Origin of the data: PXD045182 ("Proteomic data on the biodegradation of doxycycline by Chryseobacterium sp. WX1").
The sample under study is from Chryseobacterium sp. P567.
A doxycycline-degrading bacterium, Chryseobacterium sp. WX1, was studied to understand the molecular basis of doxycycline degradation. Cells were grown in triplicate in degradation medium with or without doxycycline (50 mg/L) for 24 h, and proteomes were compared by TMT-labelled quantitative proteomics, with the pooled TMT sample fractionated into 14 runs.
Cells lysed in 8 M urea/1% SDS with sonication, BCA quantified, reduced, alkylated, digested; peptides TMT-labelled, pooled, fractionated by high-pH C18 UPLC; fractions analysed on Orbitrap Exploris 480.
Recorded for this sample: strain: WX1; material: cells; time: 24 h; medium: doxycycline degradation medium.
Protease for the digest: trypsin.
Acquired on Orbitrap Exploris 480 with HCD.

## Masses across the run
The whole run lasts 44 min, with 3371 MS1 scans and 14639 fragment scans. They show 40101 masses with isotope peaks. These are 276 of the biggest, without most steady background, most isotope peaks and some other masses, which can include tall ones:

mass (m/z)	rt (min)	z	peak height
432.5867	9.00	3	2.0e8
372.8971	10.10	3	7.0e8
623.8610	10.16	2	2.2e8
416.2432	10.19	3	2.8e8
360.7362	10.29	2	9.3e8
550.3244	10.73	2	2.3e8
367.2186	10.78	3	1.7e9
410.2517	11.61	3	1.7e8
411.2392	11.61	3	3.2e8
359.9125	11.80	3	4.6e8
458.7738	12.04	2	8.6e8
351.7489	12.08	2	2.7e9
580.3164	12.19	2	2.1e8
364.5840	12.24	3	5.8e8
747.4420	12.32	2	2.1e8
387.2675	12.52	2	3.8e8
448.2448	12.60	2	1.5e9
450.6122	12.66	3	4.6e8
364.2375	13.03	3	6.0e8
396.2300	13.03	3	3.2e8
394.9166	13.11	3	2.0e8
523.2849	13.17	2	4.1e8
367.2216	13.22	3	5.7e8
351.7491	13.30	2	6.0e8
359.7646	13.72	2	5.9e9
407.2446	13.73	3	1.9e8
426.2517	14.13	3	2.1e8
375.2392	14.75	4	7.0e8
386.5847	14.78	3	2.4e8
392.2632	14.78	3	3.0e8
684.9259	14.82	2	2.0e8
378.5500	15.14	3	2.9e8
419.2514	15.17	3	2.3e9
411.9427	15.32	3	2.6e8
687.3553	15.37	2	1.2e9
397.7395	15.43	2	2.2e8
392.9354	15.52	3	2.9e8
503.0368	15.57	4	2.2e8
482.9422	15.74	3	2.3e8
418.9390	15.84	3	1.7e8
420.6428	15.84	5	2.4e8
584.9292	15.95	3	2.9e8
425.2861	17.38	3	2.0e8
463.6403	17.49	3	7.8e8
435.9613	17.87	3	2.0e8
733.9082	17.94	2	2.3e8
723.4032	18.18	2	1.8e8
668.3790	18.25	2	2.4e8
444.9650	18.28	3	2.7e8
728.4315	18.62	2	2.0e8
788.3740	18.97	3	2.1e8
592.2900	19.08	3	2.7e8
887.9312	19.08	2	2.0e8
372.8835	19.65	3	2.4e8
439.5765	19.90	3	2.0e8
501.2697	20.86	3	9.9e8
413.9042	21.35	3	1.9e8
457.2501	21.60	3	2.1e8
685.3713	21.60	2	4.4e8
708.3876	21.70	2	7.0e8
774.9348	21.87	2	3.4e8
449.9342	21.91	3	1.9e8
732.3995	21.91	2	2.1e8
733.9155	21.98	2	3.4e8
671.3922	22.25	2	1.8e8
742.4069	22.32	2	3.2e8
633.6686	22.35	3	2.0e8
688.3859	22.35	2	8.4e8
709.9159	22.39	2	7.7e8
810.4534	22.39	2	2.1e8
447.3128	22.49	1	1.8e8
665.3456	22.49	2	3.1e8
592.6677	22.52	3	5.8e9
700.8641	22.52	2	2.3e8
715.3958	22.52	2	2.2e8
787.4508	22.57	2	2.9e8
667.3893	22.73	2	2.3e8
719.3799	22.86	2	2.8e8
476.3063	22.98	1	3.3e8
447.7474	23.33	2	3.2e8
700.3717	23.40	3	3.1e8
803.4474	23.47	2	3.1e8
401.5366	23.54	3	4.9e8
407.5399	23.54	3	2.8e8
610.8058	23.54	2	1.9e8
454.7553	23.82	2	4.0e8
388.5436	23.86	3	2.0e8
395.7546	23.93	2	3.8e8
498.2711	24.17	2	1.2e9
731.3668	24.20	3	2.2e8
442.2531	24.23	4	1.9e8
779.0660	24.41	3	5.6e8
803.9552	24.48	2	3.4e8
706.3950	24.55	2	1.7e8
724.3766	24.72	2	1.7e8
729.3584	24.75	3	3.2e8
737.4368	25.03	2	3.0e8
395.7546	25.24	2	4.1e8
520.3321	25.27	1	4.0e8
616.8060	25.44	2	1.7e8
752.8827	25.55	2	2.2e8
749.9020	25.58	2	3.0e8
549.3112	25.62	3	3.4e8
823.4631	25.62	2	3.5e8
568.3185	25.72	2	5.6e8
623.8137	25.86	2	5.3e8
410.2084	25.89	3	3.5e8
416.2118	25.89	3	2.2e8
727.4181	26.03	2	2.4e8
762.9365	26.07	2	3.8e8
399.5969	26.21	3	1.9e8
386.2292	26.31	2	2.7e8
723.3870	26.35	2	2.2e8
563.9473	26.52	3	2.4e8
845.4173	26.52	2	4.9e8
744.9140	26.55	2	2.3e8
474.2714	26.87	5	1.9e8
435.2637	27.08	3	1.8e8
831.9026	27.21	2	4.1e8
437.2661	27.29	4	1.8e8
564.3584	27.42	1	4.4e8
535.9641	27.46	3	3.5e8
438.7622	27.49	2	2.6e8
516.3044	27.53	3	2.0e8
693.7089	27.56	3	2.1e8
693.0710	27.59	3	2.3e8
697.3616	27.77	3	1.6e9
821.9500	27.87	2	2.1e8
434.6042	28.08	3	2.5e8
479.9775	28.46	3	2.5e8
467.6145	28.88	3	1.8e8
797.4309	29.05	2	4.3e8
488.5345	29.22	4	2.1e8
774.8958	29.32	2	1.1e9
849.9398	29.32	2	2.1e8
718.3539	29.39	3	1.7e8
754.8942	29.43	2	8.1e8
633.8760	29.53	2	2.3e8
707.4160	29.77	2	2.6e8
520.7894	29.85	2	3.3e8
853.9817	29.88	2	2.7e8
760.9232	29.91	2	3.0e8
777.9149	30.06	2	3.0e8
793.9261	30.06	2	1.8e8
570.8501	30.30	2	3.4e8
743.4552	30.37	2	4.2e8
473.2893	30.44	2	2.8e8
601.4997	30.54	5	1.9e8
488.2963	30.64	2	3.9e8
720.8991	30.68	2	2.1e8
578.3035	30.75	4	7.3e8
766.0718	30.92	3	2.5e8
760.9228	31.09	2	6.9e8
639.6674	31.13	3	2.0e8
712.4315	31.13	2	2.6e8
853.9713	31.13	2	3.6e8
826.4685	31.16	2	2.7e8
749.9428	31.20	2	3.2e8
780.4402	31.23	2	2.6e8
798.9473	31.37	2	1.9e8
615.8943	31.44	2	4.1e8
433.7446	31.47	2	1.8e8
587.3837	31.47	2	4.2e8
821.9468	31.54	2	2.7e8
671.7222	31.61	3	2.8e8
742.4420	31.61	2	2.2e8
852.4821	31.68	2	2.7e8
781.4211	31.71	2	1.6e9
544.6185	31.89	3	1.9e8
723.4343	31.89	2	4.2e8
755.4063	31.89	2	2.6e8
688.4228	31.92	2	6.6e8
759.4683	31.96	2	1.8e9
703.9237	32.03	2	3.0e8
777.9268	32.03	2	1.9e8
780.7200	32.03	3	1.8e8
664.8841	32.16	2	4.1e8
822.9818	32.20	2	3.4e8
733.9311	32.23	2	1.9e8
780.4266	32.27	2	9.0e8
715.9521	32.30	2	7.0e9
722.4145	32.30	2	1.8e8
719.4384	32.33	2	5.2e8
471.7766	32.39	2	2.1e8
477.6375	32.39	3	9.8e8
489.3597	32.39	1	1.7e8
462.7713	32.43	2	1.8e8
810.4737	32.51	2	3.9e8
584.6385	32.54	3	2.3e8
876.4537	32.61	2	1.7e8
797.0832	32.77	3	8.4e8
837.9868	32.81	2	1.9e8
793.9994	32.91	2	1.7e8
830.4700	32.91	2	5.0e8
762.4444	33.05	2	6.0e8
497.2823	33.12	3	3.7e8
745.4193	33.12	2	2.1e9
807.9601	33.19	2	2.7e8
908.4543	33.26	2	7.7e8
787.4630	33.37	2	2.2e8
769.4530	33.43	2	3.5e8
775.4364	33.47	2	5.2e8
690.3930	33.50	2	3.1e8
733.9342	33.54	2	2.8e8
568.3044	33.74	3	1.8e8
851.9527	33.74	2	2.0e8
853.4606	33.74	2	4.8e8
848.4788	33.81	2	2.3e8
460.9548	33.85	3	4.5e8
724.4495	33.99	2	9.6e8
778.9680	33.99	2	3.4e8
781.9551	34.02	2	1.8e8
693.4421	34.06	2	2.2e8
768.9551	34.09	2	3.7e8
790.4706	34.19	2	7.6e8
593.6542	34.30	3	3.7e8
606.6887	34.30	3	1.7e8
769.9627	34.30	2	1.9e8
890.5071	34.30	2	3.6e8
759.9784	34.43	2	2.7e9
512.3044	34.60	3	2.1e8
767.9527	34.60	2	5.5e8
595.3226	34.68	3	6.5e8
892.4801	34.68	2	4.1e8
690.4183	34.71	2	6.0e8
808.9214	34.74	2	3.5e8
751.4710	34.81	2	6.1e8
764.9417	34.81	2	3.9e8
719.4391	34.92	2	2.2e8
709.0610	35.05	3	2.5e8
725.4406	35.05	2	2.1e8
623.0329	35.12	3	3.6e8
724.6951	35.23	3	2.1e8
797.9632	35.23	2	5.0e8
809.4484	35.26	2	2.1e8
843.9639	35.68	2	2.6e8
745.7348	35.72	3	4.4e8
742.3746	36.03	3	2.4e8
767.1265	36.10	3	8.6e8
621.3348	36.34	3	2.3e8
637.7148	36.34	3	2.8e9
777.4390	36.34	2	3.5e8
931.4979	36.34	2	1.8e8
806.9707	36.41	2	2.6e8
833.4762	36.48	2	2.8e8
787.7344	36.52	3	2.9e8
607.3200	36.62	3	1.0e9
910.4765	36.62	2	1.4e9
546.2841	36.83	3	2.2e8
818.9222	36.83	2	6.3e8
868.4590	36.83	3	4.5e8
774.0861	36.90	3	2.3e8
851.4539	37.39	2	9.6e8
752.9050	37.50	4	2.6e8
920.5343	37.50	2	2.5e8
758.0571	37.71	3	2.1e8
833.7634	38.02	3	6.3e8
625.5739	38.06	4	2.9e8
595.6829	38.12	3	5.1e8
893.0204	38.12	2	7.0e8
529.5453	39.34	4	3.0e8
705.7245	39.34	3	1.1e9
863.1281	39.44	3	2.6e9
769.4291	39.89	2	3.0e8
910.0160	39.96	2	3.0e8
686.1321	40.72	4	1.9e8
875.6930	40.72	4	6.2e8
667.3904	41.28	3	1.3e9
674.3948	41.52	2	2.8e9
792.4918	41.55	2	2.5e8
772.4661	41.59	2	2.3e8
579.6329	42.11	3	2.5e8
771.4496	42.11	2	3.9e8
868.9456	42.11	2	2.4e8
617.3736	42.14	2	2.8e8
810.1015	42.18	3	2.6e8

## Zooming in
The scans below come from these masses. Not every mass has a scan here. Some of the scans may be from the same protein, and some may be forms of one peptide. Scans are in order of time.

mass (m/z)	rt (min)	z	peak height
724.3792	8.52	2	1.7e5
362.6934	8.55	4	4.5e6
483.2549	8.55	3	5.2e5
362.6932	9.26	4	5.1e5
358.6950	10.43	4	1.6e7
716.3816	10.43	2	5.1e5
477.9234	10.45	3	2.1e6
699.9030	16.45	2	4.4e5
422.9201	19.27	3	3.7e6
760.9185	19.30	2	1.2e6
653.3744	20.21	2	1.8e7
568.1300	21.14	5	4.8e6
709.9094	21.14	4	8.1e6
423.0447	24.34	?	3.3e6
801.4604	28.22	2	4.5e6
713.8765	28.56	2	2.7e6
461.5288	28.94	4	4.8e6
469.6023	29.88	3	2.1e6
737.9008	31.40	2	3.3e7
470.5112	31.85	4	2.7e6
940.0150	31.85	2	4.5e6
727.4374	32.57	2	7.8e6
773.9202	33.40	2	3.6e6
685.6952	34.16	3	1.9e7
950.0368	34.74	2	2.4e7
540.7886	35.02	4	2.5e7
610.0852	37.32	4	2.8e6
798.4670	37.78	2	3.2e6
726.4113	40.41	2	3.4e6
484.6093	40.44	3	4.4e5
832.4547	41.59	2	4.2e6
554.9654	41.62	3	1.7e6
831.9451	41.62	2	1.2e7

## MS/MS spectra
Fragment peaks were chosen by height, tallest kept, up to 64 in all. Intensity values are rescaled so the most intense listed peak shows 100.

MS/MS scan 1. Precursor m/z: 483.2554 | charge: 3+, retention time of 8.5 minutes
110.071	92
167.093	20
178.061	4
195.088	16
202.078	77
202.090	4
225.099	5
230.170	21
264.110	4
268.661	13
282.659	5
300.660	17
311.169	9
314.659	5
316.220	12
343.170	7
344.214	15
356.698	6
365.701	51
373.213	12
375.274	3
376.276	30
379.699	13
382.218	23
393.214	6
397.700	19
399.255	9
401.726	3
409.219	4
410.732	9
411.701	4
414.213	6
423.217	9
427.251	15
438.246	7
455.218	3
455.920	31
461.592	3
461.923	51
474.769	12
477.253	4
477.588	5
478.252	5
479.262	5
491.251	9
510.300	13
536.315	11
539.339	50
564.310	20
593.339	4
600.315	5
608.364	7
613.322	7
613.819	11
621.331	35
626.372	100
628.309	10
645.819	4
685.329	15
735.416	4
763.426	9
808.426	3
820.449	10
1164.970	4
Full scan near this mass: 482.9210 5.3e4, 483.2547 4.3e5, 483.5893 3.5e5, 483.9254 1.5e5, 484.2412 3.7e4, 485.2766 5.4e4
Top hit: [+229.1629]-NM[+15.9949]HGHSYK[+229.1629]
Assignment confidence: confident
From: 6-carboxy-5,6,7,8-tetrahydropterin synthase (EG352_10965, A0A5R9PNX5, Chryseobacterium indologenes)
Fragment assignments: immonium H (110.071) | internal HG-28 (167.093) | internal HG (195.088) | internal HS (225.099) | tag ion (230.170) | b3^2 (314.659) | a1 (316.220) | b4^2 (343.170) | b1 (344.214) | y4-18^2 (373.213) | y1 (376.276) | y4^2 (382.218) | y5-18^2 (401.726) | y5^2 (410.732) | b5^2 (411.701) | b2-64 (427.251) | b6^2 (455.218) | p-64^3 (461.923) | p-18^3 (477.253) | p-17^3 (477.588) | y6^2 (479.262) | b2 (491.251) | y2 (539.339) | b3-64 (564.310) | a3 (600.315) | y3-18 (608.364) | b4-64 (621.331) | y3 (626.372) | b3 (628.309) | b4 (685.329) | y4 (763.426) | y5 (820.449)

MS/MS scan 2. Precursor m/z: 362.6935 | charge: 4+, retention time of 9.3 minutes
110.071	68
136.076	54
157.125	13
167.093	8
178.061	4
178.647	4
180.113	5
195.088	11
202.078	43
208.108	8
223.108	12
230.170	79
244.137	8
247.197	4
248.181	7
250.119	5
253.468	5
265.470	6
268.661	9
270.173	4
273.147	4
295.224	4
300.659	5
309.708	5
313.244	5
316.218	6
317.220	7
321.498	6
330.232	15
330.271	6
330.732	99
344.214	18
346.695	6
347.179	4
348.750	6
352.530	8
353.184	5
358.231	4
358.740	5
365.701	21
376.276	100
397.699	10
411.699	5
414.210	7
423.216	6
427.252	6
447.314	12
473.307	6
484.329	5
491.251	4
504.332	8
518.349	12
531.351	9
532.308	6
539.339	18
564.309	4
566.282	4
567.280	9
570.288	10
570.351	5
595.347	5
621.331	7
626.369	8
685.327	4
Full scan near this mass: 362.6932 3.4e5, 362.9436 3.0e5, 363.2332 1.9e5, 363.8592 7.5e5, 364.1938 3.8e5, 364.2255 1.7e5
The same neutral mass as scan 1, in a different charge state. The peaks in common include scan 1's b1, b2, b4, b5^2, y1, y2 and y3.
Top hit: [+229.1629]-NM[+15.9949]HGHSYK[+229.1629]
Assignment confidence: confident
From: 6-carboxy-5,6,7,8-tetrahydropterin synthase (EG352_10965, A0A5R9PNX5, Chryseobacterium indologenes)
Fragment assignments: immonium H (110.071) | immonium Y (136.076) | tag ion (230.170) | y2^2 (270.173) | a1 (316.218) | b1 (344.214) | p-64^4 (346.695) | y1 (376.276) | b5^2 (411.699) | b2-64 (427.252) | b2 (491.251) | y2 (539.339) | b3-64 (564.309) | b4-64 (621.331) | y3 (626.369) | b4 (685.327)

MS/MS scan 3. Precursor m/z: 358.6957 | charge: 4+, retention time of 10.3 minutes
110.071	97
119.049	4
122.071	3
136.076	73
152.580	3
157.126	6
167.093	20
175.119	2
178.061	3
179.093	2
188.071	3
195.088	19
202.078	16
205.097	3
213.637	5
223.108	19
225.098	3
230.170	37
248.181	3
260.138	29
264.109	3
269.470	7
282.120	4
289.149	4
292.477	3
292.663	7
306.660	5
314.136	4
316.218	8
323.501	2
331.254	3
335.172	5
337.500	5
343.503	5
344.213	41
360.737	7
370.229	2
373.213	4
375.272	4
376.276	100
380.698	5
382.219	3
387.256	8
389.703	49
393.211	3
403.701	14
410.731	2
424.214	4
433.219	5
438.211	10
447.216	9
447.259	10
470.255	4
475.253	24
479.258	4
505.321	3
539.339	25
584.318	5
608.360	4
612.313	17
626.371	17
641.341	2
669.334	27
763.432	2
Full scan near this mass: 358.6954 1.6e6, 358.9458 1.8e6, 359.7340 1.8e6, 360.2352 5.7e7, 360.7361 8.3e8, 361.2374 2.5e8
Relative to scan 1, the neutral mass is about 15.99 Da lighter. Recurring here: scan 1's b1, y1, y2, y3, y4, y4^2, y5^2 and y6^2. Moved by the same mass, divided by the ion's charge: that scan's b2 to 475.253, b3 to 612.313, b3^2 to 306.660, b4 to 669.334, b4^2 to 335.172.
Top hit: [+229.1629]-NMHGHSYK[+229.1629]
Assignment confidence: confident
From: 6-carboxy-5,6,7,8-tetrahydropterin synthase (EG352_10965, A0A5R9PNX5, Chryseobacterium indologenes)
Fragment assignments: immonium H (110.071) | immonium Y (136.076) | internal HG-28 (167.093) | internal HG (195.088) | internal HS (225.098) | tag ion (230.170) | internal GHS-18 (264.109) | b5^3 (269.470) | internal GHS (282.120) | b3^2 (306.660) | a1 (316.218) | b4^2 (335.172) | b1 (344.213) | y4-18^2 (373.213) | y1 (376.276) | y4^2 (382.219) | b5^2 (403.701) | y5^2 (410.731) | b6-18^2 (438.211) | b6^2 (447.216) | a2 (447.259) | y6-18^2 (470.255) | b2 (475.253) | y6^2 (479.258) | y2 (539.339) | a3 (584.318) | y3-18 (608.360) | b3 (612.313) | y3 (626.371) | a4 (641.341) | b4 (669.334) | y4 (763.432)

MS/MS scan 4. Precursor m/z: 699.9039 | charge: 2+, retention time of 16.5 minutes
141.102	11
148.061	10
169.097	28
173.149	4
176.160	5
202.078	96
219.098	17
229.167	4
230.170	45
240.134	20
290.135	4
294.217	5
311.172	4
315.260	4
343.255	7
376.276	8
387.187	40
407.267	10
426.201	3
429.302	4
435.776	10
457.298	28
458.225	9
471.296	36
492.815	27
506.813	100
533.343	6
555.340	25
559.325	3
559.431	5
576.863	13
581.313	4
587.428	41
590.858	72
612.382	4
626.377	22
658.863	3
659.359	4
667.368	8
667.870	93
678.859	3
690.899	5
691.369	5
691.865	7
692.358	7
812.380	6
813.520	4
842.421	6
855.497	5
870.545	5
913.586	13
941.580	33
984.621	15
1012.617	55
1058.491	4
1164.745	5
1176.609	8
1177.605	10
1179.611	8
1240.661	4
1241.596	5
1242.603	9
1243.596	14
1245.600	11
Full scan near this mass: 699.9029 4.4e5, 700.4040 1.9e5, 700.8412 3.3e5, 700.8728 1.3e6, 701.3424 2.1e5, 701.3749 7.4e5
Top hit: [+229.1629]-K[+229.1629]PEGAAPAAE
Assignment confidence: confident
From: Dihydrolipoyllysine-residue succinyltransferase component of 2-oxoglutarate dehydrogenase complex (odhB, A0A411DL09, Chryseobacterium indologenes)
Fragment assignments: internal AP-28 (141.102) | y1 (148.061) | internal AP (169.097) | y2 (219.098) | tag ion (230.170) | internal AAP (240.134) | y3 (290.135) | internal AAPA (311.172) | y4 (387.187) | internal PEGAA (426.201) | y5 (458.225) | b5^2 (471.296) | b6^2 (506.813) | b7^2 (555.340) | a1 (559.431) | b1 (587.428) | b8^2 (590.858) | b9^2 (626.377) | p-18^2 (690.899) | y9 (812.380) | b3 (813.520) | b4 (870.545) | a5 (913.586) | b5 (941.580) | a6 (984.621) | b6 (1012.617)

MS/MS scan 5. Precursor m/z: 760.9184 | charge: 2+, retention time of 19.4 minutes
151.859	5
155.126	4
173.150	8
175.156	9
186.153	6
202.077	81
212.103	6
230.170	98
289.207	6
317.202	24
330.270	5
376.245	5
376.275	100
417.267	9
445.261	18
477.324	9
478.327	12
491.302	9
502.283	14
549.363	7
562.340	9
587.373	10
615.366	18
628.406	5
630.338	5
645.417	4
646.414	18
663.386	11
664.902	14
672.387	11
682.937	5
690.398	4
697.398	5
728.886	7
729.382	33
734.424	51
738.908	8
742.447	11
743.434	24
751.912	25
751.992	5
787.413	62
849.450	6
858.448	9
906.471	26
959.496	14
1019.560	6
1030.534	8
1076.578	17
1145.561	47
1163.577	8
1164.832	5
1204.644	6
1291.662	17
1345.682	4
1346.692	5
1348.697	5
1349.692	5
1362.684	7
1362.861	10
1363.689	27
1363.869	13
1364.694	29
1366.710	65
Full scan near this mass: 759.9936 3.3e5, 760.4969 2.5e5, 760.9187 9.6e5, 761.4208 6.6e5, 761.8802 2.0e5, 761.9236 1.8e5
Top hit: [+229.1629]-SQGLGDATADK[+229.1629]
Assignment confidence: confident
From: Large ribosomal subunit protein uL5 (rplE, A0A411DNG2, Chryseobacterium indologenes)
Fragment assignments: tag ion (230.170) | a1 (289.207) | b1 (317.202) | y1 (376.275) | a2 (417.267) | b2 (445.261) | y2 (491.302) | b3 (502.283) | y3 (562.340) | a4 (587.373) | b4 (615.366) | y4 (663.386) | b5 (672.387) | y5 (734.424) | p-18^2 (751.912) | b6 (787.413) | y6 (849.450) | b7 (858.448) | y7 (906.471) | b8 (959.496) | y8 (1019.560) | b9 (1030.534) | y9 (1076.578) | b10 (1145.561) | y10 (1204.644)

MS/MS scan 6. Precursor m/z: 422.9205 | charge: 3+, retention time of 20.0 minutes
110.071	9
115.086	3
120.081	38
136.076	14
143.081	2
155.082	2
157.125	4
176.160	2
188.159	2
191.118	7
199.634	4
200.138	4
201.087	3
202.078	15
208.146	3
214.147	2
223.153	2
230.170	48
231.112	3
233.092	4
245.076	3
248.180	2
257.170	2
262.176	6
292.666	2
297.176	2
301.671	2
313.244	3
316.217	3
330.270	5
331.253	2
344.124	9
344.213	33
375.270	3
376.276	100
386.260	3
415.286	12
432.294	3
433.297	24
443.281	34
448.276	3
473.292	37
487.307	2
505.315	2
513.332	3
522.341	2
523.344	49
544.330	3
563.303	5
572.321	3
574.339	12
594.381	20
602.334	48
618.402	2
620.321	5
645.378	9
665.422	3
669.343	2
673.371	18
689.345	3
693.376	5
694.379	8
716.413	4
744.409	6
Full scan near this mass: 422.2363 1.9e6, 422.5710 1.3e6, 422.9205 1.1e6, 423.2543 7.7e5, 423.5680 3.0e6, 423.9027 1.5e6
Top hit: K[+229.1629]DEAAFK[+229.1629]
Assignment confidence: likely
From: Large ribosomal subunit protein uL5 (rplE, A0A411DNG2, Chryseobacterium indologenes), if the peptide is right
Fragment assignments: internal AA-28 (115.086) | immonium F (120.081) | internal AA (143.081) | internal EA (201.087) | tag ion (230.170) | internal DE (245.076) | y2^2 (262.176) | b3-18^2 (292.666) | b3^2 (301.671) | a1 (330.270) | y1 (376.276) | b2 (473.292) | y2 (523.344) | a3 (574.339) | y3 (594.381) | b3 (602.334) | a4 (645.378) | y4 (665.422) | b4 (673.371) | a5 (716.413) | b5 (744.409)

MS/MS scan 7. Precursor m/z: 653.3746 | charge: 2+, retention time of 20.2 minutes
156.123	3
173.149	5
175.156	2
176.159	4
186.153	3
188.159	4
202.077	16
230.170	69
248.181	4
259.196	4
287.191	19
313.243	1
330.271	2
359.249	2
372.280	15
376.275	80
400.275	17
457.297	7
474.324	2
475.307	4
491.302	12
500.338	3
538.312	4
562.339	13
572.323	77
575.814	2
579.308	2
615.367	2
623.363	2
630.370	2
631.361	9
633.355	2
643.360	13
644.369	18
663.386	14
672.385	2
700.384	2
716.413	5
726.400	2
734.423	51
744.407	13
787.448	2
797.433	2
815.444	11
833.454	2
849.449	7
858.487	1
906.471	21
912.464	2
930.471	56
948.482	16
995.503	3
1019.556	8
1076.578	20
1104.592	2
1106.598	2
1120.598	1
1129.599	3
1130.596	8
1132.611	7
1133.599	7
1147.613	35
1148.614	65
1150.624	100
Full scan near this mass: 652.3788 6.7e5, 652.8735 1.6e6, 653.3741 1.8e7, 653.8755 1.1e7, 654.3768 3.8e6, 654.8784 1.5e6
Compared with scan 5, this peptide measures about 215.09 Da lighter. The peaks in common include scan 5's y1, y2, y3, y4, y5, y6, y7 and y8. Moved by the same mass: that scan's b3 to 287.191 (b1 here), b4 to 400.275 (b2 here), b5 to 457.297 (b3 here), b6 to 572.323 (b4 here), b7 to 643.360 (b5 here).
Top hit: [+229.1629]-GLGDATADK[+229.1629]
Assignment confidence: confident
From: Large ribosomal subunit protein uL5 (rplE, A0A411DNG2, Chryseobacterium indologenes)
Fragment assignments: tag ion (230.170) | a1 (259.196) | b1 (287.191) | y1-17 (359.249) | a2 (372.280) | y1 (376.275) | b2 (400.275) | b3 (457.297) | y2 (491.302) | y3 (562.339) | b4 (572.323) | a5 (615.367) | b5 (643.360) | p-18^2 (644.369) | y4 (663.386) | y5-18 (716.413) | b6-18 (726.400) | y5 (734.423) | b6 (744.407) | a7 (787.448) | b7-18 (797.433) | b7 (815.444) | y6 (849.449) | y7 (906.471) | b8-18 (912.464) | b8 (930.471) | y8 (1019.556)

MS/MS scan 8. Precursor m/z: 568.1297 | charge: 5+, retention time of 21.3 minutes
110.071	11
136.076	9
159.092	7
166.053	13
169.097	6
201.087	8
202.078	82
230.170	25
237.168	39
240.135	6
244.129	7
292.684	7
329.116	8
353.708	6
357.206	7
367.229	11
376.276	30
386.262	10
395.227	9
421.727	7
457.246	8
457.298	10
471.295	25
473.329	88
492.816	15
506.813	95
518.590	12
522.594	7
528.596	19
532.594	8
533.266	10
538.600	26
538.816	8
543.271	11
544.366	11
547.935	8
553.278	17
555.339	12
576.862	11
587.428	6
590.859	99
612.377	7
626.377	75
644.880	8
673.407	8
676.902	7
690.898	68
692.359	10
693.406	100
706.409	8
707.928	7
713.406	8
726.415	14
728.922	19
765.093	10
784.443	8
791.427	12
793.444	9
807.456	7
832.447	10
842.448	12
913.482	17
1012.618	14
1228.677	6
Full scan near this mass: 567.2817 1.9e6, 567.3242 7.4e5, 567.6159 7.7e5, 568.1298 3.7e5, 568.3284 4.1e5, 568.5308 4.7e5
Against scan 4, this peptide measures about 1437.82 Da heavier. Shared peaks include that scan's b1, b5^2, b6, b6^2, b7^2, b8^2 and b9^2.
Top hit: [+229.1629]-K[+229.1629]PEGAAPAAEAPK[+229.1629]Q[+0.9840]EEAPK[+229.1629]
Assignment confidence: confident
From: Dihydrolipoyllysine-residue succinyltransferase component of 2-oxoglutarate dehydrogenase complex (odhB, A0A411DL09, Chryseobacterium indologenes)
Fragment assignments: internal AP (169.097) | internal AE (201.087) | tag ion (230.170) | y2^2 (237.168) | internal AAP (240.135) | y1 (376.276) | y6-18^2 (457.246) | b5^2 (471.295) | y2 (473.329) | b6^2 (506.813) | y3 (544.366) | b7^2 (555.339) | b1 (587.428) | b8^2 (590.859) | b9^2 (626.377) | y7^2 (644.880) | y4 (673.407) | b10^2 (690.898) | y8^2 (693.406) | internal PK[+229.1629]Q[+0.9840]E (713.406) | b11^2 (726.415) | y9^2 (728.922) | b16^3 (765.093) | y5-18 (784.443) | y10^2 (793.444) | internal PK[+229.1629]Q[+0.9840]EE (842.448) | y6-18 (913.482) | b6 (1012.618)

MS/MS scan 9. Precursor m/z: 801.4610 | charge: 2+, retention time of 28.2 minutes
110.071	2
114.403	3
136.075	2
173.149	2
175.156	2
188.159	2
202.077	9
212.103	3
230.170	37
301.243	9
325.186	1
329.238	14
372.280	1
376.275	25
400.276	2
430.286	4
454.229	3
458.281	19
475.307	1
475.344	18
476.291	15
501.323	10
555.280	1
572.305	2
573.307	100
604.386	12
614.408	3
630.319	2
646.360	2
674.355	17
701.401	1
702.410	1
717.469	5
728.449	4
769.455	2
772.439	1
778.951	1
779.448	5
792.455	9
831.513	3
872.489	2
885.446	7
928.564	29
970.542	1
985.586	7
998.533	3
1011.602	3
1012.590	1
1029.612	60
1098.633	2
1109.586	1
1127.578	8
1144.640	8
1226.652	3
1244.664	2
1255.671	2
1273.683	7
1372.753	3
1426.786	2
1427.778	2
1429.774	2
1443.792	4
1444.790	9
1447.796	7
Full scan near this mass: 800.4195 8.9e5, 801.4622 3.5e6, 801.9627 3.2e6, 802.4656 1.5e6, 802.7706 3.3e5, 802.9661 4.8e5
Top hit: [+229.1629]-VEN[+0.9840]TPNIEVK[+229.1629]
Assignment confidence: confident
From: Thioredoxin reductase (trxB, A0A411DKR9, Chryseobacterium indologenes)
Fragment assignments: internal PN (212.103) | tag ion (230.170) | a1 (301.243) | internal PNI (325.186) | b1 (329.238) | y1 (376.275) | a2 (430.286) | internal PNIE (454.229) | b2 (458.281) | y2 (475.344) | b3 (573.307) | y3 (604.386) | a4 (646.360) | b4 (674.355) | y4 (717.469) | p-18^2 (792.455) | y5 (831.513) | b6 (885.446) | y6 (928.564) | a7 (970.542) | b7 (998.533) | y7-18 (1011.602) | y7-17 (1012.590) | y7 (1029.612) | b8 (1127.578) | y8 (1144.640) | b9 (1226.652) | y9-18 (1255.671) | y9 (1273.683)

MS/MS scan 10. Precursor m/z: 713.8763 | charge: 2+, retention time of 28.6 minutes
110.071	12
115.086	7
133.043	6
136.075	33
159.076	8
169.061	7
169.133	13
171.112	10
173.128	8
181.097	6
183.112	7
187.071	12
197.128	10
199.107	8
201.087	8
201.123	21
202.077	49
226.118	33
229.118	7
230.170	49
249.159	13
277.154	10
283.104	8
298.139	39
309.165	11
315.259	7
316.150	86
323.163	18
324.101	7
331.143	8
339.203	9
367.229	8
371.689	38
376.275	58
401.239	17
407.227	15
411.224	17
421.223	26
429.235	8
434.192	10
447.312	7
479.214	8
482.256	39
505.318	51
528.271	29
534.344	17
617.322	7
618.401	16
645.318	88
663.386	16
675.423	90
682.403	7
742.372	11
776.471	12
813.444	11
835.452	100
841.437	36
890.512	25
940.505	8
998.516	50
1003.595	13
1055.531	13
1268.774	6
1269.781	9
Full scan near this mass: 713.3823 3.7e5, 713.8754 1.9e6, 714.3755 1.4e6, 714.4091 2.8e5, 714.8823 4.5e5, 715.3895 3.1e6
Top hit: LSDLYC[+57.0215]GLEK[+229.1629]
Assignment confidence: confident
From: Exonuclease (AOB46_20425, A0A0N0IU74, Chryseobacterium indologenes)
Fragment assignments: immonium C(cam) (133.043) | immonium Y (136.075) | internal GL (171.112) | a2 (173.128) | b2-18 (183.112) | b2 (201.123) | internal DL (229.118) | tag ion (230.170) | internal LY-28 (249.159) | internal LY (277.154) | b3-18 (298.139) | b3 (316.150) | internal YC[+57.0215] (324.101) | internal C[+57.0215]GL (331.143) | y1 (376.275) | a4 (401.239) | b4-18 (411.224) | b4 (429.235) | internal SDLY (479.214) | y2 (505.318) | y3 (618.401) | y4 (675.423) | y5 (835.452) | y6 (998.516)

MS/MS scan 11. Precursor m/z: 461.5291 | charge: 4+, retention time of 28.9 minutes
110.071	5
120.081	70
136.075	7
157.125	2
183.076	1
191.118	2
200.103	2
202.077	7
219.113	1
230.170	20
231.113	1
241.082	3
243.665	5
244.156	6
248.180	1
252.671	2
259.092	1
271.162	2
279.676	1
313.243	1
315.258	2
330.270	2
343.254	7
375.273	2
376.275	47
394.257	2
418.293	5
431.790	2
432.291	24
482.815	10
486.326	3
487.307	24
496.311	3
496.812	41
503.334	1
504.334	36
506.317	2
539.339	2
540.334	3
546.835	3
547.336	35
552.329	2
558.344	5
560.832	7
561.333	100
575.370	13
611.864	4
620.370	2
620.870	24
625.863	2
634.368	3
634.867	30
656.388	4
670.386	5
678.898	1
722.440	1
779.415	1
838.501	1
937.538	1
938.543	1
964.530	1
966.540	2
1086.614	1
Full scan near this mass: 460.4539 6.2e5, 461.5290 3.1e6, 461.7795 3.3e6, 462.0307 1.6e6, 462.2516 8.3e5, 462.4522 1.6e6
Top hit: [+229.1629]-LYK[+229.1629]EEFAQK[+229.1629]
Assignment confidence: confident
From: Dihydrolipoyllysine-residue succinyltransferase component of 2-oxoglutarate dehydrogenase complex (odhB, A0A411DL09, Chryseobacterium indologenes)
Fragment assignments: immonium F (120.081) | immonium Y (136.075) | internal FA-28 (191.118) | internal AQ (200.103) | internal FA (219.113) | tag ion (230.170) | internal EE-18 (241.082) | y2-17^2 (244.156) | y2^2 (252.671) | internal EE (259.092) | y3-17^2 (279.676) | a1 (315.258) | b1 (343.254) | y1 (376.275) | b3^2 (432.291) | y2-18 (486.326) | y2-17 (487.307) | b4^2 (496.812) | y2 (504.334) | b2 (506.317) | b5-18^2 (552.329) | y3-17 (558.344) | b5^2 (561.333) | y3 (575.370) | b6-18^2 (625.863) | b6^2 (634.867) | b7^2 (670.386) | y4 (722.440) | internal YK[+229.1629]EE (779.415)

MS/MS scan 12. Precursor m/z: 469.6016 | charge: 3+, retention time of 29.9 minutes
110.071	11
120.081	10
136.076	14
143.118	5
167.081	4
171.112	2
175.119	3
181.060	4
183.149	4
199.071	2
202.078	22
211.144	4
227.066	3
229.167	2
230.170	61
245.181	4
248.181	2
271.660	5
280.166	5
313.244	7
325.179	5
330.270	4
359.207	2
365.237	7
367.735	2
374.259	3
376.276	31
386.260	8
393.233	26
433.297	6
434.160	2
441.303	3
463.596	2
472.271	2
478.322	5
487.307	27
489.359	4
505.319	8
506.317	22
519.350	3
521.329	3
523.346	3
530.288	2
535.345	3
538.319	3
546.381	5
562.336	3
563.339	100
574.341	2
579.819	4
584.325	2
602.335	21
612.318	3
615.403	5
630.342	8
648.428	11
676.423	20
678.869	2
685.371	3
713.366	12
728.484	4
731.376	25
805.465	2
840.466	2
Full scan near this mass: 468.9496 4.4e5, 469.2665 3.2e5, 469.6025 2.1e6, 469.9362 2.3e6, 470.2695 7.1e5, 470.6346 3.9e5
Top hit: [+229.1629]-YLGLED[-18.0106]EK[+229.1629]
Assignment confidence: likely
Runners-up: [+229.1629]-YLGLEDE[-18.0106]K[+229.1629] (unlikely)
The peaks do not settle the modification site.
From: Thioredoxin reductase (trxB, A0A411DKR9, Chryseobacterium indologenes)
Fragment assignments (best match): immonium Y (136.076) | internal LG-28 (143.118) | internal LG (171.112) | internal ED[-18.0106]-28 (199.071) | internal ED[-18.0106] (227.066) | tag ion (230.170) | a1 (365.237) | y1 (376.276) | b1 (393.233) | p-18^3 (463.596) | a2 (478.322) | y2-18 (487.307) | y2 (505.319) | b2 (506.317) | a3 (535.345) | b3 (563.339) | y3-18 (584.325) | y3 (602.335) | a4 (648.428) | b4 (676.423) | y4-18 (713.366) | y4 (731.376) | b5 (805.465)

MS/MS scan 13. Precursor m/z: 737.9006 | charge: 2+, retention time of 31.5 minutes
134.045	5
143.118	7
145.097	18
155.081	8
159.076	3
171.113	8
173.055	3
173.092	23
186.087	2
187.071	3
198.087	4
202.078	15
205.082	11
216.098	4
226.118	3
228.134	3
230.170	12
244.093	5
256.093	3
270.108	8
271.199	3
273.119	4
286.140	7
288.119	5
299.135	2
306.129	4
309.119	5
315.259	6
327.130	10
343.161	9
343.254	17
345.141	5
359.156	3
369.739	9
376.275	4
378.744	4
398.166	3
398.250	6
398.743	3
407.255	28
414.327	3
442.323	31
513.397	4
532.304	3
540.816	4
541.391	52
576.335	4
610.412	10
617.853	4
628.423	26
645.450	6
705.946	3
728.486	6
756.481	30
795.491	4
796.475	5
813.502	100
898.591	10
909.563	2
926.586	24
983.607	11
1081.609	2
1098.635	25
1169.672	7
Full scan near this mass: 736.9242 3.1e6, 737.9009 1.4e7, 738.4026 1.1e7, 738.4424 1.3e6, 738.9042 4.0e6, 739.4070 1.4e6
Top hit: [+229.1629]-IVVSQGLGDATAD
Assignment confidence: confident
From: Large ribosomal subunit protein uL5 (rplE, A0A411DNG2, Chryseobacterium indologenes)
Fragment assignments: y1 (134.045) | internal GL-28 (143.118) | internal AT-28 (145.097) | internal AT-18 (155.081) | internal GL (171.113) | internal GD (173.055) | internal AT (173.092) | internal QG (186.087) | y2-18 (187.071) | internal SQ-18 (198.087) | y2 (205.082) | internal SQ (216.098) | internal GLG (228.134) | tag ion (230.170) | internal GDA (244.093) | internal SQG (273.119) | internal LGD (286.140) | y3-18 (288.119) | y3 (306.129) | a1 (315.259) | internal GLGD (343.161) | b1 (343.254) | internal GDAT (345.141) | y4-18 (359.156) | a2 (414.327) | b2 (442.323) | a3 (513.397) | b3 (541.391) | b4-18 (610.412) | b4 (628.423) | a5 (728.486) | b5 (756.481) | b6-18 (795.491) | b6-17 (796.475) | b6 (813.502) | a7 (898.591) | b7-17 (909.563) | b7 (926.586) | b8 (983.607) | b9-17 (1081.609) | b9 (1098.635) | b10 (1169.672)

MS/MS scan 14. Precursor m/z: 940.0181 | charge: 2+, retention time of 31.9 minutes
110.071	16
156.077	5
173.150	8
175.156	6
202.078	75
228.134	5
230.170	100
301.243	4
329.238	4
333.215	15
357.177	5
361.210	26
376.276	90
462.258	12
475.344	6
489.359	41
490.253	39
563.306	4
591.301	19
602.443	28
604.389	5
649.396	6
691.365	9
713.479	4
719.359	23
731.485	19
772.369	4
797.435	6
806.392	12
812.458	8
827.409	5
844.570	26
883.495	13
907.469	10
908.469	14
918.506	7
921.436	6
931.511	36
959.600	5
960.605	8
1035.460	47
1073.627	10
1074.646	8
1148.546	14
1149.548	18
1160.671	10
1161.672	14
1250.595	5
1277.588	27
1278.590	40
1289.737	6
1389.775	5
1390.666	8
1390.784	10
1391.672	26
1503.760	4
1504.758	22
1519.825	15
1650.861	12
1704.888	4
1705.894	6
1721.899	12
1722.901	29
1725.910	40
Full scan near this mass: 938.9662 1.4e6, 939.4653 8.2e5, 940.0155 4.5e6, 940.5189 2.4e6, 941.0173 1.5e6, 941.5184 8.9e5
Top hit: [+229.1629]-METQSNDIEIIK[+229.1629]
Assignment confidence: confident
From: DinB family protein (EU348_09755, A0A411DM62, Chryseobacterium indologenes)
Fragment assignments: tag ion (230.170) | a1 (333.215) | b1 (361.210) | y1 (376.276) | a2 (462.258) | y2 (489.359) | b2 (490.253) | a3 (563.306) | b3 (591.301) | y3 (602.443) | a4 (691.365) | y4-18 (713.479) | b4 (719.359) | y4 (731.485) | b5 (806.392) | y5 (844.570) | y6 (959.600) | b7 (1035.460) | b8 (1148.546) | b8 13C (1149.548) | y8 (1160.671) | b9 (1277.588) | b9 13C (1278.590) | y10 (1389.775) | b10 (1390.666) | b11 (1503.760)

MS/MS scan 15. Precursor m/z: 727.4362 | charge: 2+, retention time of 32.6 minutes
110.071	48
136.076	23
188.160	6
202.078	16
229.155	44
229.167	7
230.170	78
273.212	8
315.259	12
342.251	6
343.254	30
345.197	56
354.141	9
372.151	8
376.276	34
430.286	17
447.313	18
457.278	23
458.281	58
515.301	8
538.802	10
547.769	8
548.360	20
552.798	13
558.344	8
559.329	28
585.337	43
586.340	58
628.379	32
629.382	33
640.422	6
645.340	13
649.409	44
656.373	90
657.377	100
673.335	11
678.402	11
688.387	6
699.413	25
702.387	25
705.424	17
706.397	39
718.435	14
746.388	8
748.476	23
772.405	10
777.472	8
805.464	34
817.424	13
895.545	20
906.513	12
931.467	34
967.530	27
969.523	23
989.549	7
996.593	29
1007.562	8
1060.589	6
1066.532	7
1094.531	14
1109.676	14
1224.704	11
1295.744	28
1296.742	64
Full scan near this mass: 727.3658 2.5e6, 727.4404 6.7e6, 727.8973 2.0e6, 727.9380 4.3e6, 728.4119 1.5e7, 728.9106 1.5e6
Top hit: [+229.1629]-DITFVTTAK[+229.1629]
Assignment confidence: confident
From: Large ribosomal subunit protein uL5 (rplE, A0A411DNG2, Chryseobacterium indologenes)
Fragment assignments: tag ion (230.170) | b1 (345.197) | y1 (376.276) | a2 (430.286) | y2 (447.313) | b2 (458.281) | y3 (548.360) | b3 (559.329) | y4 (649.409) | a4 (678.402) | b4-18 (688.387) | b4 (706.397) | p-18^2 (718.435) | y5 (748.476) | a5 (777.472) | b5 (805.464) | y6 (895.545) | b6 (906.513) | b7-18 (989.549) | y7 (996.593) | b7 (1007.562) | b8-18 (1060.589) | y8 (1109.676)

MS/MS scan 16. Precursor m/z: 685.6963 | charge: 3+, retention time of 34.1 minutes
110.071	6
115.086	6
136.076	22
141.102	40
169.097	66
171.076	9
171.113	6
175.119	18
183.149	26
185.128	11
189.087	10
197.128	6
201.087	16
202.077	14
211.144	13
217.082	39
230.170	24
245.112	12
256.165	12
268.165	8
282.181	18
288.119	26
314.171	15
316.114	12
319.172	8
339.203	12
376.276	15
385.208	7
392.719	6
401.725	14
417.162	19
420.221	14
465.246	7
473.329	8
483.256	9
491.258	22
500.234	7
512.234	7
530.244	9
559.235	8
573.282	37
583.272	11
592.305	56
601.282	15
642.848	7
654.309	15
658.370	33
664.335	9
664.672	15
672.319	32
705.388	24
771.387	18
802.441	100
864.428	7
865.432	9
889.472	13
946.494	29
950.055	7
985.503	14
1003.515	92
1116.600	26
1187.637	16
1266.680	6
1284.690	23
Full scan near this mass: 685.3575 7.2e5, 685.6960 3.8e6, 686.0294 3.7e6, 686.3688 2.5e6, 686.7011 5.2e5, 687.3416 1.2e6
Top hit: TDAELAAVPALGGSPLTATGSR
Assignment confidence: confident
From: Dihydrolipoyllysine-residue succinyltransferase component of 2-oxoglutarate dehydrogenase complex (odhB, A0A411DL09, Chryseobacterium indologenes)
Fragment assignments: internal PA-28 (141.102) | internal PA (169.097) | internal AV (171.113) | y1 (175.119) | internal PL-28 (183.149) | internal LA (185.128) | a2 (189.087) | internal VP (197.128) | internal AE (201.087) | internal PL (211.144) | b2 (217.082) | internal LAA (256.165) | internal AVP (268.165) | internal PAL (282.181) | b3 (288.119) | internal AEL (314.171) | internal DAE (316.114) | y3 (319.172) | internal AAVP (339.203) | internal AELA (385.208) | y8-18^2 (392.719) | y8^2 (401.725) | b4 (417.162) | y4 (420.221) | internal PALGGS (483.256) | y5 (491.258) | b5-18 (512.234) | b5 (530.244) | b6-18 (583.272) | y6 (592.305) | b6 (601.282) | y14^2 (642.848) | b7-18 (654.309) | b7 (672.319) | y7 (705.388) | b8 (771.387) | y8 (802.441) | y9 (889.472) | y10 (946.494) | y11-18 (985.503) | y11 (1003.515) | y12 (1116.600) | y13 (1187.637) | y14-18 (1266.680) | y14 (1284.690)

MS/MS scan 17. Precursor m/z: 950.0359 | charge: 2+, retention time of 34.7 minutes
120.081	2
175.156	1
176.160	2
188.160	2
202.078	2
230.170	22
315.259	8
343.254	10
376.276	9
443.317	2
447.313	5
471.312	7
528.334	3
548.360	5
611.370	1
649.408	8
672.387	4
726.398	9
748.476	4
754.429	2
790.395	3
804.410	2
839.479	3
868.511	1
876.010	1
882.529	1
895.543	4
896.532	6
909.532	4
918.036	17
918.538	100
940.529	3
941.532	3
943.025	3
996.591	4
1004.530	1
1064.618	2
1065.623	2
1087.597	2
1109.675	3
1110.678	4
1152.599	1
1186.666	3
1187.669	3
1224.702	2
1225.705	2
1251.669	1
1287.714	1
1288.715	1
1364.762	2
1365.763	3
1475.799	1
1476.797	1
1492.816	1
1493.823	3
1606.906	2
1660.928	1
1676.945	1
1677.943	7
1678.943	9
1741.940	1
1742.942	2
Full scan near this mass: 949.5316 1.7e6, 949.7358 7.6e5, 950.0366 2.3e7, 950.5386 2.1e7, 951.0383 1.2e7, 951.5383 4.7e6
Against scan 15, the neutral mass is about 445.20 Da heavier. Recurring here: scan 15's y1, y2, y3, y4, y5, y6, y7 and y8. Shifted by that mass: that scan's b1 to 790.395 (b5 here), b3 to 1004.530 (b7 here).
Top hit: [+229.1629]-IQGM[+15.9949]DITFVTTAK[+229.1629]
Assignment confidence: confident
From: Large ribosomal subunit protein uL5 (rplE, A0A411DNG2, Chryseobacterium indologenes)
Fragment assignments: immonium F (120.081) | tag ion (230.170) | a1 (315.259) | b1 (343.254) | y1 (376.276) | a2 (443.317) | y2 (447.313) | b2 (471.312) | b3 (528.334) | y3 (548.360) | b4-64 (611.370) | y4 (649.408) | b5-64 (726.398) | y5 (748.476) | b5 (790.395) | b6-64 (839.479) | y6 (895.543) | p-64^2 (918.036) | b7-64 (940.529) | b7-64 13C (941.532) | y7 (996.591) | b7 (1004.530) | b8-64 (1087.597) | y8 (1109.675) | y8 13C (1110.678) | b9-64 (1186.666) | b9-64 13C (1187.669) | y9 (1224.702) | y9 13C (1225.705) | b10-64 (1287.714) | b10-64 13C (1288.715) | y11-64 (1364.762) | y12-64 (1492.816)

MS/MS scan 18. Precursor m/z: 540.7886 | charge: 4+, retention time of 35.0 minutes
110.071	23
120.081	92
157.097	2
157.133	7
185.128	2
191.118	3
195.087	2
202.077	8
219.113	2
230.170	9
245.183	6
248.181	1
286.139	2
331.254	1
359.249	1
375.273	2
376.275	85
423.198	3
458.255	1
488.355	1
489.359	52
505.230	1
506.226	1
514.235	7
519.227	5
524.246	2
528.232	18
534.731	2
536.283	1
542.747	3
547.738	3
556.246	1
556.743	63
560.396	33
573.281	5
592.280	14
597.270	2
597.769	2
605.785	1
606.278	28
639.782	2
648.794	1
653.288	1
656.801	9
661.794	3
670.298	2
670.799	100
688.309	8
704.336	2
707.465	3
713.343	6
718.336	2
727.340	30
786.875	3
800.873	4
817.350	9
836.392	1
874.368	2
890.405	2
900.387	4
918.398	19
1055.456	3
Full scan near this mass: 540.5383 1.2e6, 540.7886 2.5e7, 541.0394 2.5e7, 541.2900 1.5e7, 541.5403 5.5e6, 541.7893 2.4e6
Top hit: [+229.1629]-NNDDETHGVELFALK[+229.1629]
Assignment confidence: confident
From: Uncharacterized protein (EU348_19720, A0A411DSD9, Chryseobacterium indologenes)
Fragment assignments: immonium H (110.071) | immonium F (120.081) | internal GV (157.097) | internal AL-28 (157.133) | internal AL (185.128) | internal FA-28 (191.118) | internal HG (195.087) | internal FA (219.113) | tag ion (230.170) | y2^2 (245.183) | internal GVE (286.139) | y1-17 (359.249) | y1 (376.275) | internal HGVE (423.198) | b2 (458.255) | y2 (489.359) | b7-18^2 (519.227) | b7^2 (528.232) | p-18^4 (536.283) | b8-18^2 (547.738) | b8^2 (556.743) | y3 (560.396) | b3 (573.281) | b9-18^2 (597.270) | b9-17^2 (597.769) | b9^2 (606.278) | b10-18^2 (661.794) | b4-18 (670.298) | b10^2 (670.799) | b4 (688.309) | y4 (707.465) | b11-18^2 (718.336) | b11^2 (727.340) | b12^2 (800.873) | b5 (817.350) | b13^2 (836.392) | a6 (890.405) | b6-18 (900.387) | b6 (918.398) | b7 (1055.456)

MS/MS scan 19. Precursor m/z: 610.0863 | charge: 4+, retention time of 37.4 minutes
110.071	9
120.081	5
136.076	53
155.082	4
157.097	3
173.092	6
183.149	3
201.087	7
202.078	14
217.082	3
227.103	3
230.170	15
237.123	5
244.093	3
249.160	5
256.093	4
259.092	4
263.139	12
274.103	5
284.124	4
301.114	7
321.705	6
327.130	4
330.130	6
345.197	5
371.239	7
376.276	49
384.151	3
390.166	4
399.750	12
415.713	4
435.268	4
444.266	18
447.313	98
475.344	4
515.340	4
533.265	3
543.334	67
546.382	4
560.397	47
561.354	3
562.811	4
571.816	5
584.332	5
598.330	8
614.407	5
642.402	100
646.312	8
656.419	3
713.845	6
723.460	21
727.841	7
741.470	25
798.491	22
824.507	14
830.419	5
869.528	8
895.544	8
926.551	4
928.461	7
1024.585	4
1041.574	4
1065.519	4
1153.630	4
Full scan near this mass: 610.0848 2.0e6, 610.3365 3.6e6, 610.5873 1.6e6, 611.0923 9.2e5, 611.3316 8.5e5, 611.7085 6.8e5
Top hit: [+229.1629]-DVVVVGAGDTAAEEATYLAK[+229.1629]
Assignment confidence: confident
From: Thioredoxin reductase (trxB, A0A411DKR9, Chryseobacterium indologenes)
Fragment assignments: immonium Y (136.076) | internal TA-18 (155.082) | internal VG (157.097) | internal TA (173.092) | internal AE (201.087) | internal DT (217.082) | tag ion (230.170) | internal AGD (244.093) | internal GDT-18 (256.093) | internal EE (259.092) | internal GDT (274.103) | internal GAGD (301.114) | internal AEE (330.130) | b1 (345.197) | y1 (376.276) | b2 (444.266) | y2 (447.313) | a3 (515.340) | b3 (543.334) | y3 (560.397) | a4 (614.407) | b4 (642.402) | y4 (723.460) | b5 (741.470) | b6 (798.491) | y5 (824.507) | b7 (869.528) | y6 (895.544) | b8 (926.551) | y7 (1024.585) | b9 (1041.574) | y8 (1153.630)

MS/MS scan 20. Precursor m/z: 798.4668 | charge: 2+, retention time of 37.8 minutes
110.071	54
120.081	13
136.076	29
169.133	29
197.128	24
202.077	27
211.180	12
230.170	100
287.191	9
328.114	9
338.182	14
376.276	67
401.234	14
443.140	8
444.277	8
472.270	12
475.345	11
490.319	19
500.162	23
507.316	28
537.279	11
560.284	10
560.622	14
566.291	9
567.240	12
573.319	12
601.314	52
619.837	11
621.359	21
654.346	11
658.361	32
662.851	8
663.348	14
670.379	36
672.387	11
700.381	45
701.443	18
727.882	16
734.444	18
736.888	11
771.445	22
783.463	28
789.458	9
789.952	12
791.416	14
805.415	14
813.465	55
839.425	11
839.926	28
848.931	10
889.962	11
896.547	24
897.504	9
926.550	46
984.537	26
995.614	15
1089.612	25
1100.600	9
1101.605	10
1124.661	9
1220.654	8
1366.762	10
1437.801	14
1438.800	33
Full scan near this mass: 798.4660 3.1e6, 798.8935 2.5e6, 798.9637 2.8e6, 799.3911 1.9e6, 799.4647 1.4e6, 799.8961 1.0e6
Top hit: [+229.1629]-GNAEVLLYMK[+229.1629]
Assignment confidence: confident
From: Exonuclease (AOB46_20425, A0A0N0IU74, Chryseobacterium indologenes)
Fragment assignments: immonium Y (136.076) | tag ion (230.170) | b1 (287.191) | y1 (376.276) | b2 (401.234) | a3 (444.277) | b3 (472.270) | y2 (507.316) | a4 (573.319) | b4 (601.314) | y3 (670.379) | a5 (672.387) | b5 (700.381) | y4 (783.463) | p-18^2 (789.458) | p-17^2 (789.952) | b6 (813.465) | y5 (896.547) | b7 (926.550) | y6 (995.614) | b8 (1089.612) | y7 (1124.661) | b9 (1220.654)

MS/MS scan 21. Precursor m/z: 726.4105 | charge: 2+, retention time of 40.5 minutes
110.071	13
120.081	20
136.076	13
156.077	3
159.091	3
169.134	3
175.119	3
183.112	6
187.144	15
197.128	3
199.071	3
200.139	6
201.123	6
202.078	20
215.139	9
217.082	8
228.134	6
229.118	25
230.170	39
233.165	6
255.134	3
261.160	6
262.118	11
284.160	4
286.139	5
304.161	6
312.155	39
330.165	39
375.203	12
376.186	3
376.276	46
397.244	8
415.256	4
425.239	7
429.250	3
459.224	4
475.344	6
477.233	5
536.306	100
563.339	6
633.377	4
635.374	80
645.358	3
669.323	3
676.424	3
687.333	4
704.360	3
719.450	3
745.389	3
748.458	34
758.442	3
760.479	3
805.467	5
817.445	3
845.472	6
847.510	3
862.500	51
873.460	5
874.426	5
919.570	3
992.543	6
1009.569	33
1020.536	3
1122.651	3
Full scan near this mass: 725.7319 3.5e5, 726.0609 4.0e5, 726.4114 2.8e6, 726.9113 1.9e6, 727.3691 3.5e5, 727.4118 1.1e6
Top hit: LDTLFNLVC[+57.0215]K[+229.1629]
Assignment confidence: confident
From: DEAD/DEAH box helicase (EU348_08635, A0A411DLK8, Chryseobacterium indologenes)
Fragment assignments: immonium F (120.081) | internal TL-28 (187.144) | internal TL-18 (197.128) | internal DT-18 (199.071) | internal NL-28 (200.139) | a2 (201.123) | internal TL (215.139) | internal DT (217.082) | internal NL (228.134) | b2 (229.118) | tag ion (230.170) | internal LF-28 (233.165) | internal LF (261.160) | internal FN (262.118) | b3-18 (312.155) | b3 (330.165) | internal LFN (375.203) | y1 (376.276) | b4-18 (425.239) | internal DTLF (477.233) | y2 (536.306) | y3 (635.374) | b6-17 (687.333) | b6 (704.360) | y4 (748.458) | b7 (817.445) | y5-17 (845.472) | y5 (862.500) | y6-17 (992.543) | y6 (1009.569) | y7 (1122.651)

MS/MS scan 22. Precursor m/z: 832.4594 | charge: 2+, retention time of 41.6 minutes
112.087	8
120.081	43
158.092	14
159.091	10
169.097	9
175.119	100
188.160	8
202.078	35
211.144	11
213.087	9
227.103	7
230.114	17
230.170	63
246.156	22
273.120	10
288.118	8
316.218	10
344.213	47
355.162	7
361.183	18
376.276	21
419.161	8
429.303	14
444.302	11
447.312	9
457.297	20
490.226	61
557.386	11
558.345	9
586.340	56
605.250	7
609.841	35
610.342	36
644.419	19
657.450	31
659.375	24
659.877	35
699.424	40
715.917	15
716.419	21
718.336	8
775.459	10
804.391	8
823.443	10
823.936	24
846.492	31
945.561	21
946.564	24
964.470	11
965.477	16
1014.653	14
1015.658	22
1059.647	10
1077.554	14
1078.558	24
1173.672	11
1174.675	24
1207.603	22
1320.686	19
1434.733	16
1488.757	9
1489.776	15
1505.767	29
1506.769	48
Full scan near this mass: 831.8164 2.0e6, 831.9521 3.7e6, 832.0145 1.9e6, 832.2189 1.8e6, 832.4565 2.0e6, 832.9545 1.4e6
Top hit: [+229.1629]-NLEIFVLDEADR at M+1
Assignment confidence: probable
From: DEAD-box ATP-dependent RNA helicase RhpA (AOB46_04470, A0A0N0IXE1, Chryseobacterium indologenes)
Fragment assignments: immonium R-17 (112.087) | immonium F (120.081) | y1-17 (158.092) | y1 (175.119) | tag ion (230.170) | y2-17 (273.120) | a1 (316.218) | b1 (344.213) | y3 (361.183) | a2 (429.303) | b2 (457.297) | y4 (490.226) | a3 (558.345) | b3 (586.340) | y5 (605.250) | b4 (699.424) | y6 (718.336) | p-17^2 (823.443) | b5 (846.492) | b6 (945.561) | b6 13C (946.564) | y8 (964.470) | y8 13C (965.477) | y9 (1077.554) | y9 13C (1078.558) | b8 (1173.672) | b8 13C (1174.675)

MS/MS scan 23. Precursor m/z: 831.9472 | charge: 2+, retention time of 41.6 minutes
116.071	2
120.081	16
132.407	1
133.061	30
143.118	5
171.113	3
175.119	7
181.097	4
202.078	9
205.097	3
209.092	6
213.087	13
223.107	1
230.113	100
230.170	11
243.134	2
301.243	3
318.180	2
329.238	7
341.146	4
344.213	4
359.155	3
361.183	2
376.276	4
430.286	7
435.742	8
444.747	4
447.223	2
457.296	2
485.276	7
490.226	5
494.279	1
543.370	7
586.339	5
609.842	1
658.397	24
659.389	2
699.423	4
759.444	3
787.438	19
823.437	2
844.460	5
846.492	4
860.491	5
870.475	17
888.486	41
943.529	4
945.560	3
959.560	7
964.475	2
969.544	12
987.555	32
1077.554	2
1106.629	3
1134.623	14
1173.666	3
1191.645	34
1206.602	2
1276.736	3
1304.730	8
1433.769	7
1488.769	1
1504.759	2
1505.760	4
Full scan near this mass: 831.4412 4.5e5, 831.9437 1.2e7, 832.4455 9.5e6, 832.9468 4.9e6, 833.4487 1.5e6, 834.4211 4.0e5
Top hit: [+229.1629]-NLEIFVLDEADR
Assignment confidence: probable
From: DEAD-box ATP-dependent RNA helicase RhpA (AOB46_04470, A0A0N0IXE1, Chryseobacterium indologenes)
Fragment assignments: immonium F (120.081) | y1 (175.119) | tag ion (230.170) | b1 (344.213) | y3 (361.183) | b2 (457.296) | y4 (490.226) | b3 (586.339) | b4 (699.423) | p-17^2 (823.437) | b5 (846.492) | b6 (945.560) | y8 (964.475) | y9 (1077.554) | b8 (1173.666) | y10 (1206.602) | b11 (1488.769)

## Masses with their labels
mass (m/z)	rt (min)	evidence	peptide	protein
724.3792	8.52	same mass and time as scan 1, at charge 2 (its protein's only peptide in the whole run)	[+229.1629]-NM[+15.9949]HGHSYK[+229.1629]	6-carboxy-5,6,7,8-tetrahydropterin synthase (A0A5R9PNX5) (rests on one peptide)
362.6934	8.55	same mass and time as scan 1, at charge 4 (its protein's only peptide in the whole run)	[+229.1629]-NM[+15.9949]HGHSYK[+229.1629]	6-carboxy-5,6,7,8-tetrahydropterin synthase (A0A5R9PNX5) (rests on one peptide)
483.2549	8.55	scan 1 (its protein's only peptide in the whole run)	[+229.1629]-NM[+15.9949]HGHSYK[+229.1629]	6-carboxy-5,6,7,8-tetrahydropterin synthase (A0A5R9PNX5) (rests on one peptide)
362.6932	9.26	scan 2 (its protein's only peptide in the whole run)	[+229.1629]-NM[+15.9949]HGHSYK[+229.1629]	6-carboxy-5,6,7,8-tetrahydropterin synthase (A0A5R9PNX5) (rests on one peptide)
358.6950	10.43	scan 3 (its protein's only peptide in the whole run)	[+229.1629]-NMHGHSYK[+229.1629]	6-carboxy-5,6,7,8-tetrahydropterin synthase (A0A5R9PNX5) (rests on one peptide)
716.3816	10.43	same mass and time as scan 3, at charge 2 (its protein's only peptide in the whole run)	[+229.1629]-NMHGHSYK[+229.1629]	6-carboxy-5,6,7,8-tetrahydropterin synthase (A0A5R9PNX5) (rests on one peptide)
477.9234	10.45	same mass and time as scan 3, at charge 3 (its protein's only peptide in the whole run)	[+229.1629]-NMHGHSYK[+229.1629]	6-carboxy-5,6,7,8-tetrahydropterin synthase (A0A5R9PNX5) (rests on one peptide)
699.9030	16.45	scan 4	[+229.1629]-K[+229.1629]PEGAAPAAE	odhB
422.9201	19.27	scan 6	K[+229.1629]DEAAFK[+229.1629] (uncertain)	rplE, if the peptide is right
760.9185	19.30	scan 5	[+229.1629]-SQGLGDATADK[+229.1629]	rplE
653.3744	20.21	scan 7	[+229.1629]-GLGDATADK[+229.1629]	rplE
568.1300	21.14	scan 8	[+229.1629]-K[+229.1629]PEGAAPAAEAPK[+229.1629]Q[+0.9840]EEAPK[+229.1629]	odhB
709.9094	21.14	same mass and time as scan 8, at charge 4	[+229.1629]-K[+229.1629]PEGAAPAAEAPK[+229.1629]Q[+0.9840]EEAPK[+229.1629]	odhB
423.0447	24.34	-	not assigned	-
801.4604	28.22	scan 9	[+229.1629]-VEN[+0.9840]TPNIEVK[+229.1629]	trxB
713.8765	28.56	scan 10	LSDLYC[+57.0215]GLEK[+229.1629]	Exonuclease (A0A0N0IU74)
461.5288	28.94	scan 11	[+229.1629]-LYK[+229.1629]EEFAQK[+229.1629]	odhB
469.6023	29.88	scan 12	[+229.1629]-YLGLED[-18.0106]EK[+229.1629] (site uncertain)	trxB
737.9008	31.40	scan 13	[+229.1629]-IVVSQGLGDATAD	rplE
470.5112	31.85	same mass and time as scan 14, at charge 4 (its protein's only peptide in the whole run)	[+229.1629]-METQSNDIEIIK[+229.1629]	DinB family protein (A0A411DM62) (rests on one peptide)
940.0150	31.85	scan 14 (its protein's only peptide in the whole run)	[+229.1629]-METQSNDIEIIK[+229.1629]	DinB family protein (A0A411DM62) (rests on one peptide)
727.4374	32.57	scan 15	[+229.1629]-DITFVTTAK[+229.1629]	rplE
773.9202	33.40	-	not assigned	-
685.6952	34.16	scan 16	TDAELAAVPALGGSPLTATGSR	odhB
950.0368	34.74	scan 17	[+229.1629]-IQGM[+15.9949]DITFVTTAK[+229.1629]	rplE
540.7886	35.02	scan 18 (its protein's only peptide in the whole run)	[+229.1629]-NNDDETHGVELFALK[+229.1629]	Uncharacterized protein (A0A411DSD9) (rests on one peptide)
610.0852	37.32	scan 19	[+229.1629]-DVVVVGAGDTAAEEATYLAK[+229.1629]	trxB
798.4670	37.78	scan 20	[+229.1629]-GNAEVLLYMK[+229.1629]	Exonuclease (A0A0N0IU74)
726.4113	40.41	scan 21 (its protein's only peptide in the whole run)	LDTLFNLVC[+57.0215]K[+229.1629]	DEAD/DEAH box helicase (A0A411DLK8) (rests on one peptide)
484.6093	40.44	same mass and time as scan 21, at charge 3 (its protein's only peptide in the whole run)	LDTLFNLVC[+57.0215]K[+229.1629]	DEAD/DEAH box helicase (A0A411DLK8) (rests on one peptide)
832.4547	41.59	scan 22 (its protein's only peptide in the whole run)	[+229.1629]-NLEIFVLDEADR at M+1	DEAD-box ATP-dependent RNA helicase RhpA (A0A0N0IXE1) (rests on one peptide)
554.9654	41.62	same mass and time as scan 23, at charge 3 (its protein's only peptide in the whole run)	[+229.1629]-NLEIFVLDEADR	DEAD-box ATP-dependent RNA helicase RhpA (A0A0N0IXE1) (rests on one peptide)
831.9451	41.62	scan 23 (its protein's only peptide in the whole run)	[+229.1629]-NLEIFVLDEADR	DEAD-box ATP-dependent RNA helicase RhpA (A0A0N0IXE1) (rests on one peptide)

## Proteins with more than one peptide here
- Scans 4, 8, 11 and 16: 4 peptides of Dihydrolipoyllysine-residue succinyltransferase component of 2-oxoglutarate dehydrogenase complex (odhB, A0A411DL09, Chryseobacterium indologenes). These scans cover residues 82-100, 157-178 and 223-231 of its 417 residues.
- Scans 5, 7, 13, 15 and 17: 5 peptides of Large ribosomal subunit protein uL5 (rplE, A0A411DNG2, Chryseobacterium indologenes). These scans cover residues 37-50 and 152-164 of its 183 residues. Scan 6 may belong here too.
- Scans 9, 12 and 19: 3 peptides of Thioredoxin reductase (trxB, A0A411DKR9, Chryseobacterium indologenes). These scans cover residues 121-128, 150-169 and 193-202 of its 314 residues.
- Scans 10 and 20: 2 peptides of Exonuclease (AOB46_20425, A0A0N0IU74, Chryseobacterium indologenes). These scans cover residues 121-130 and 154-163 of its 173 residues.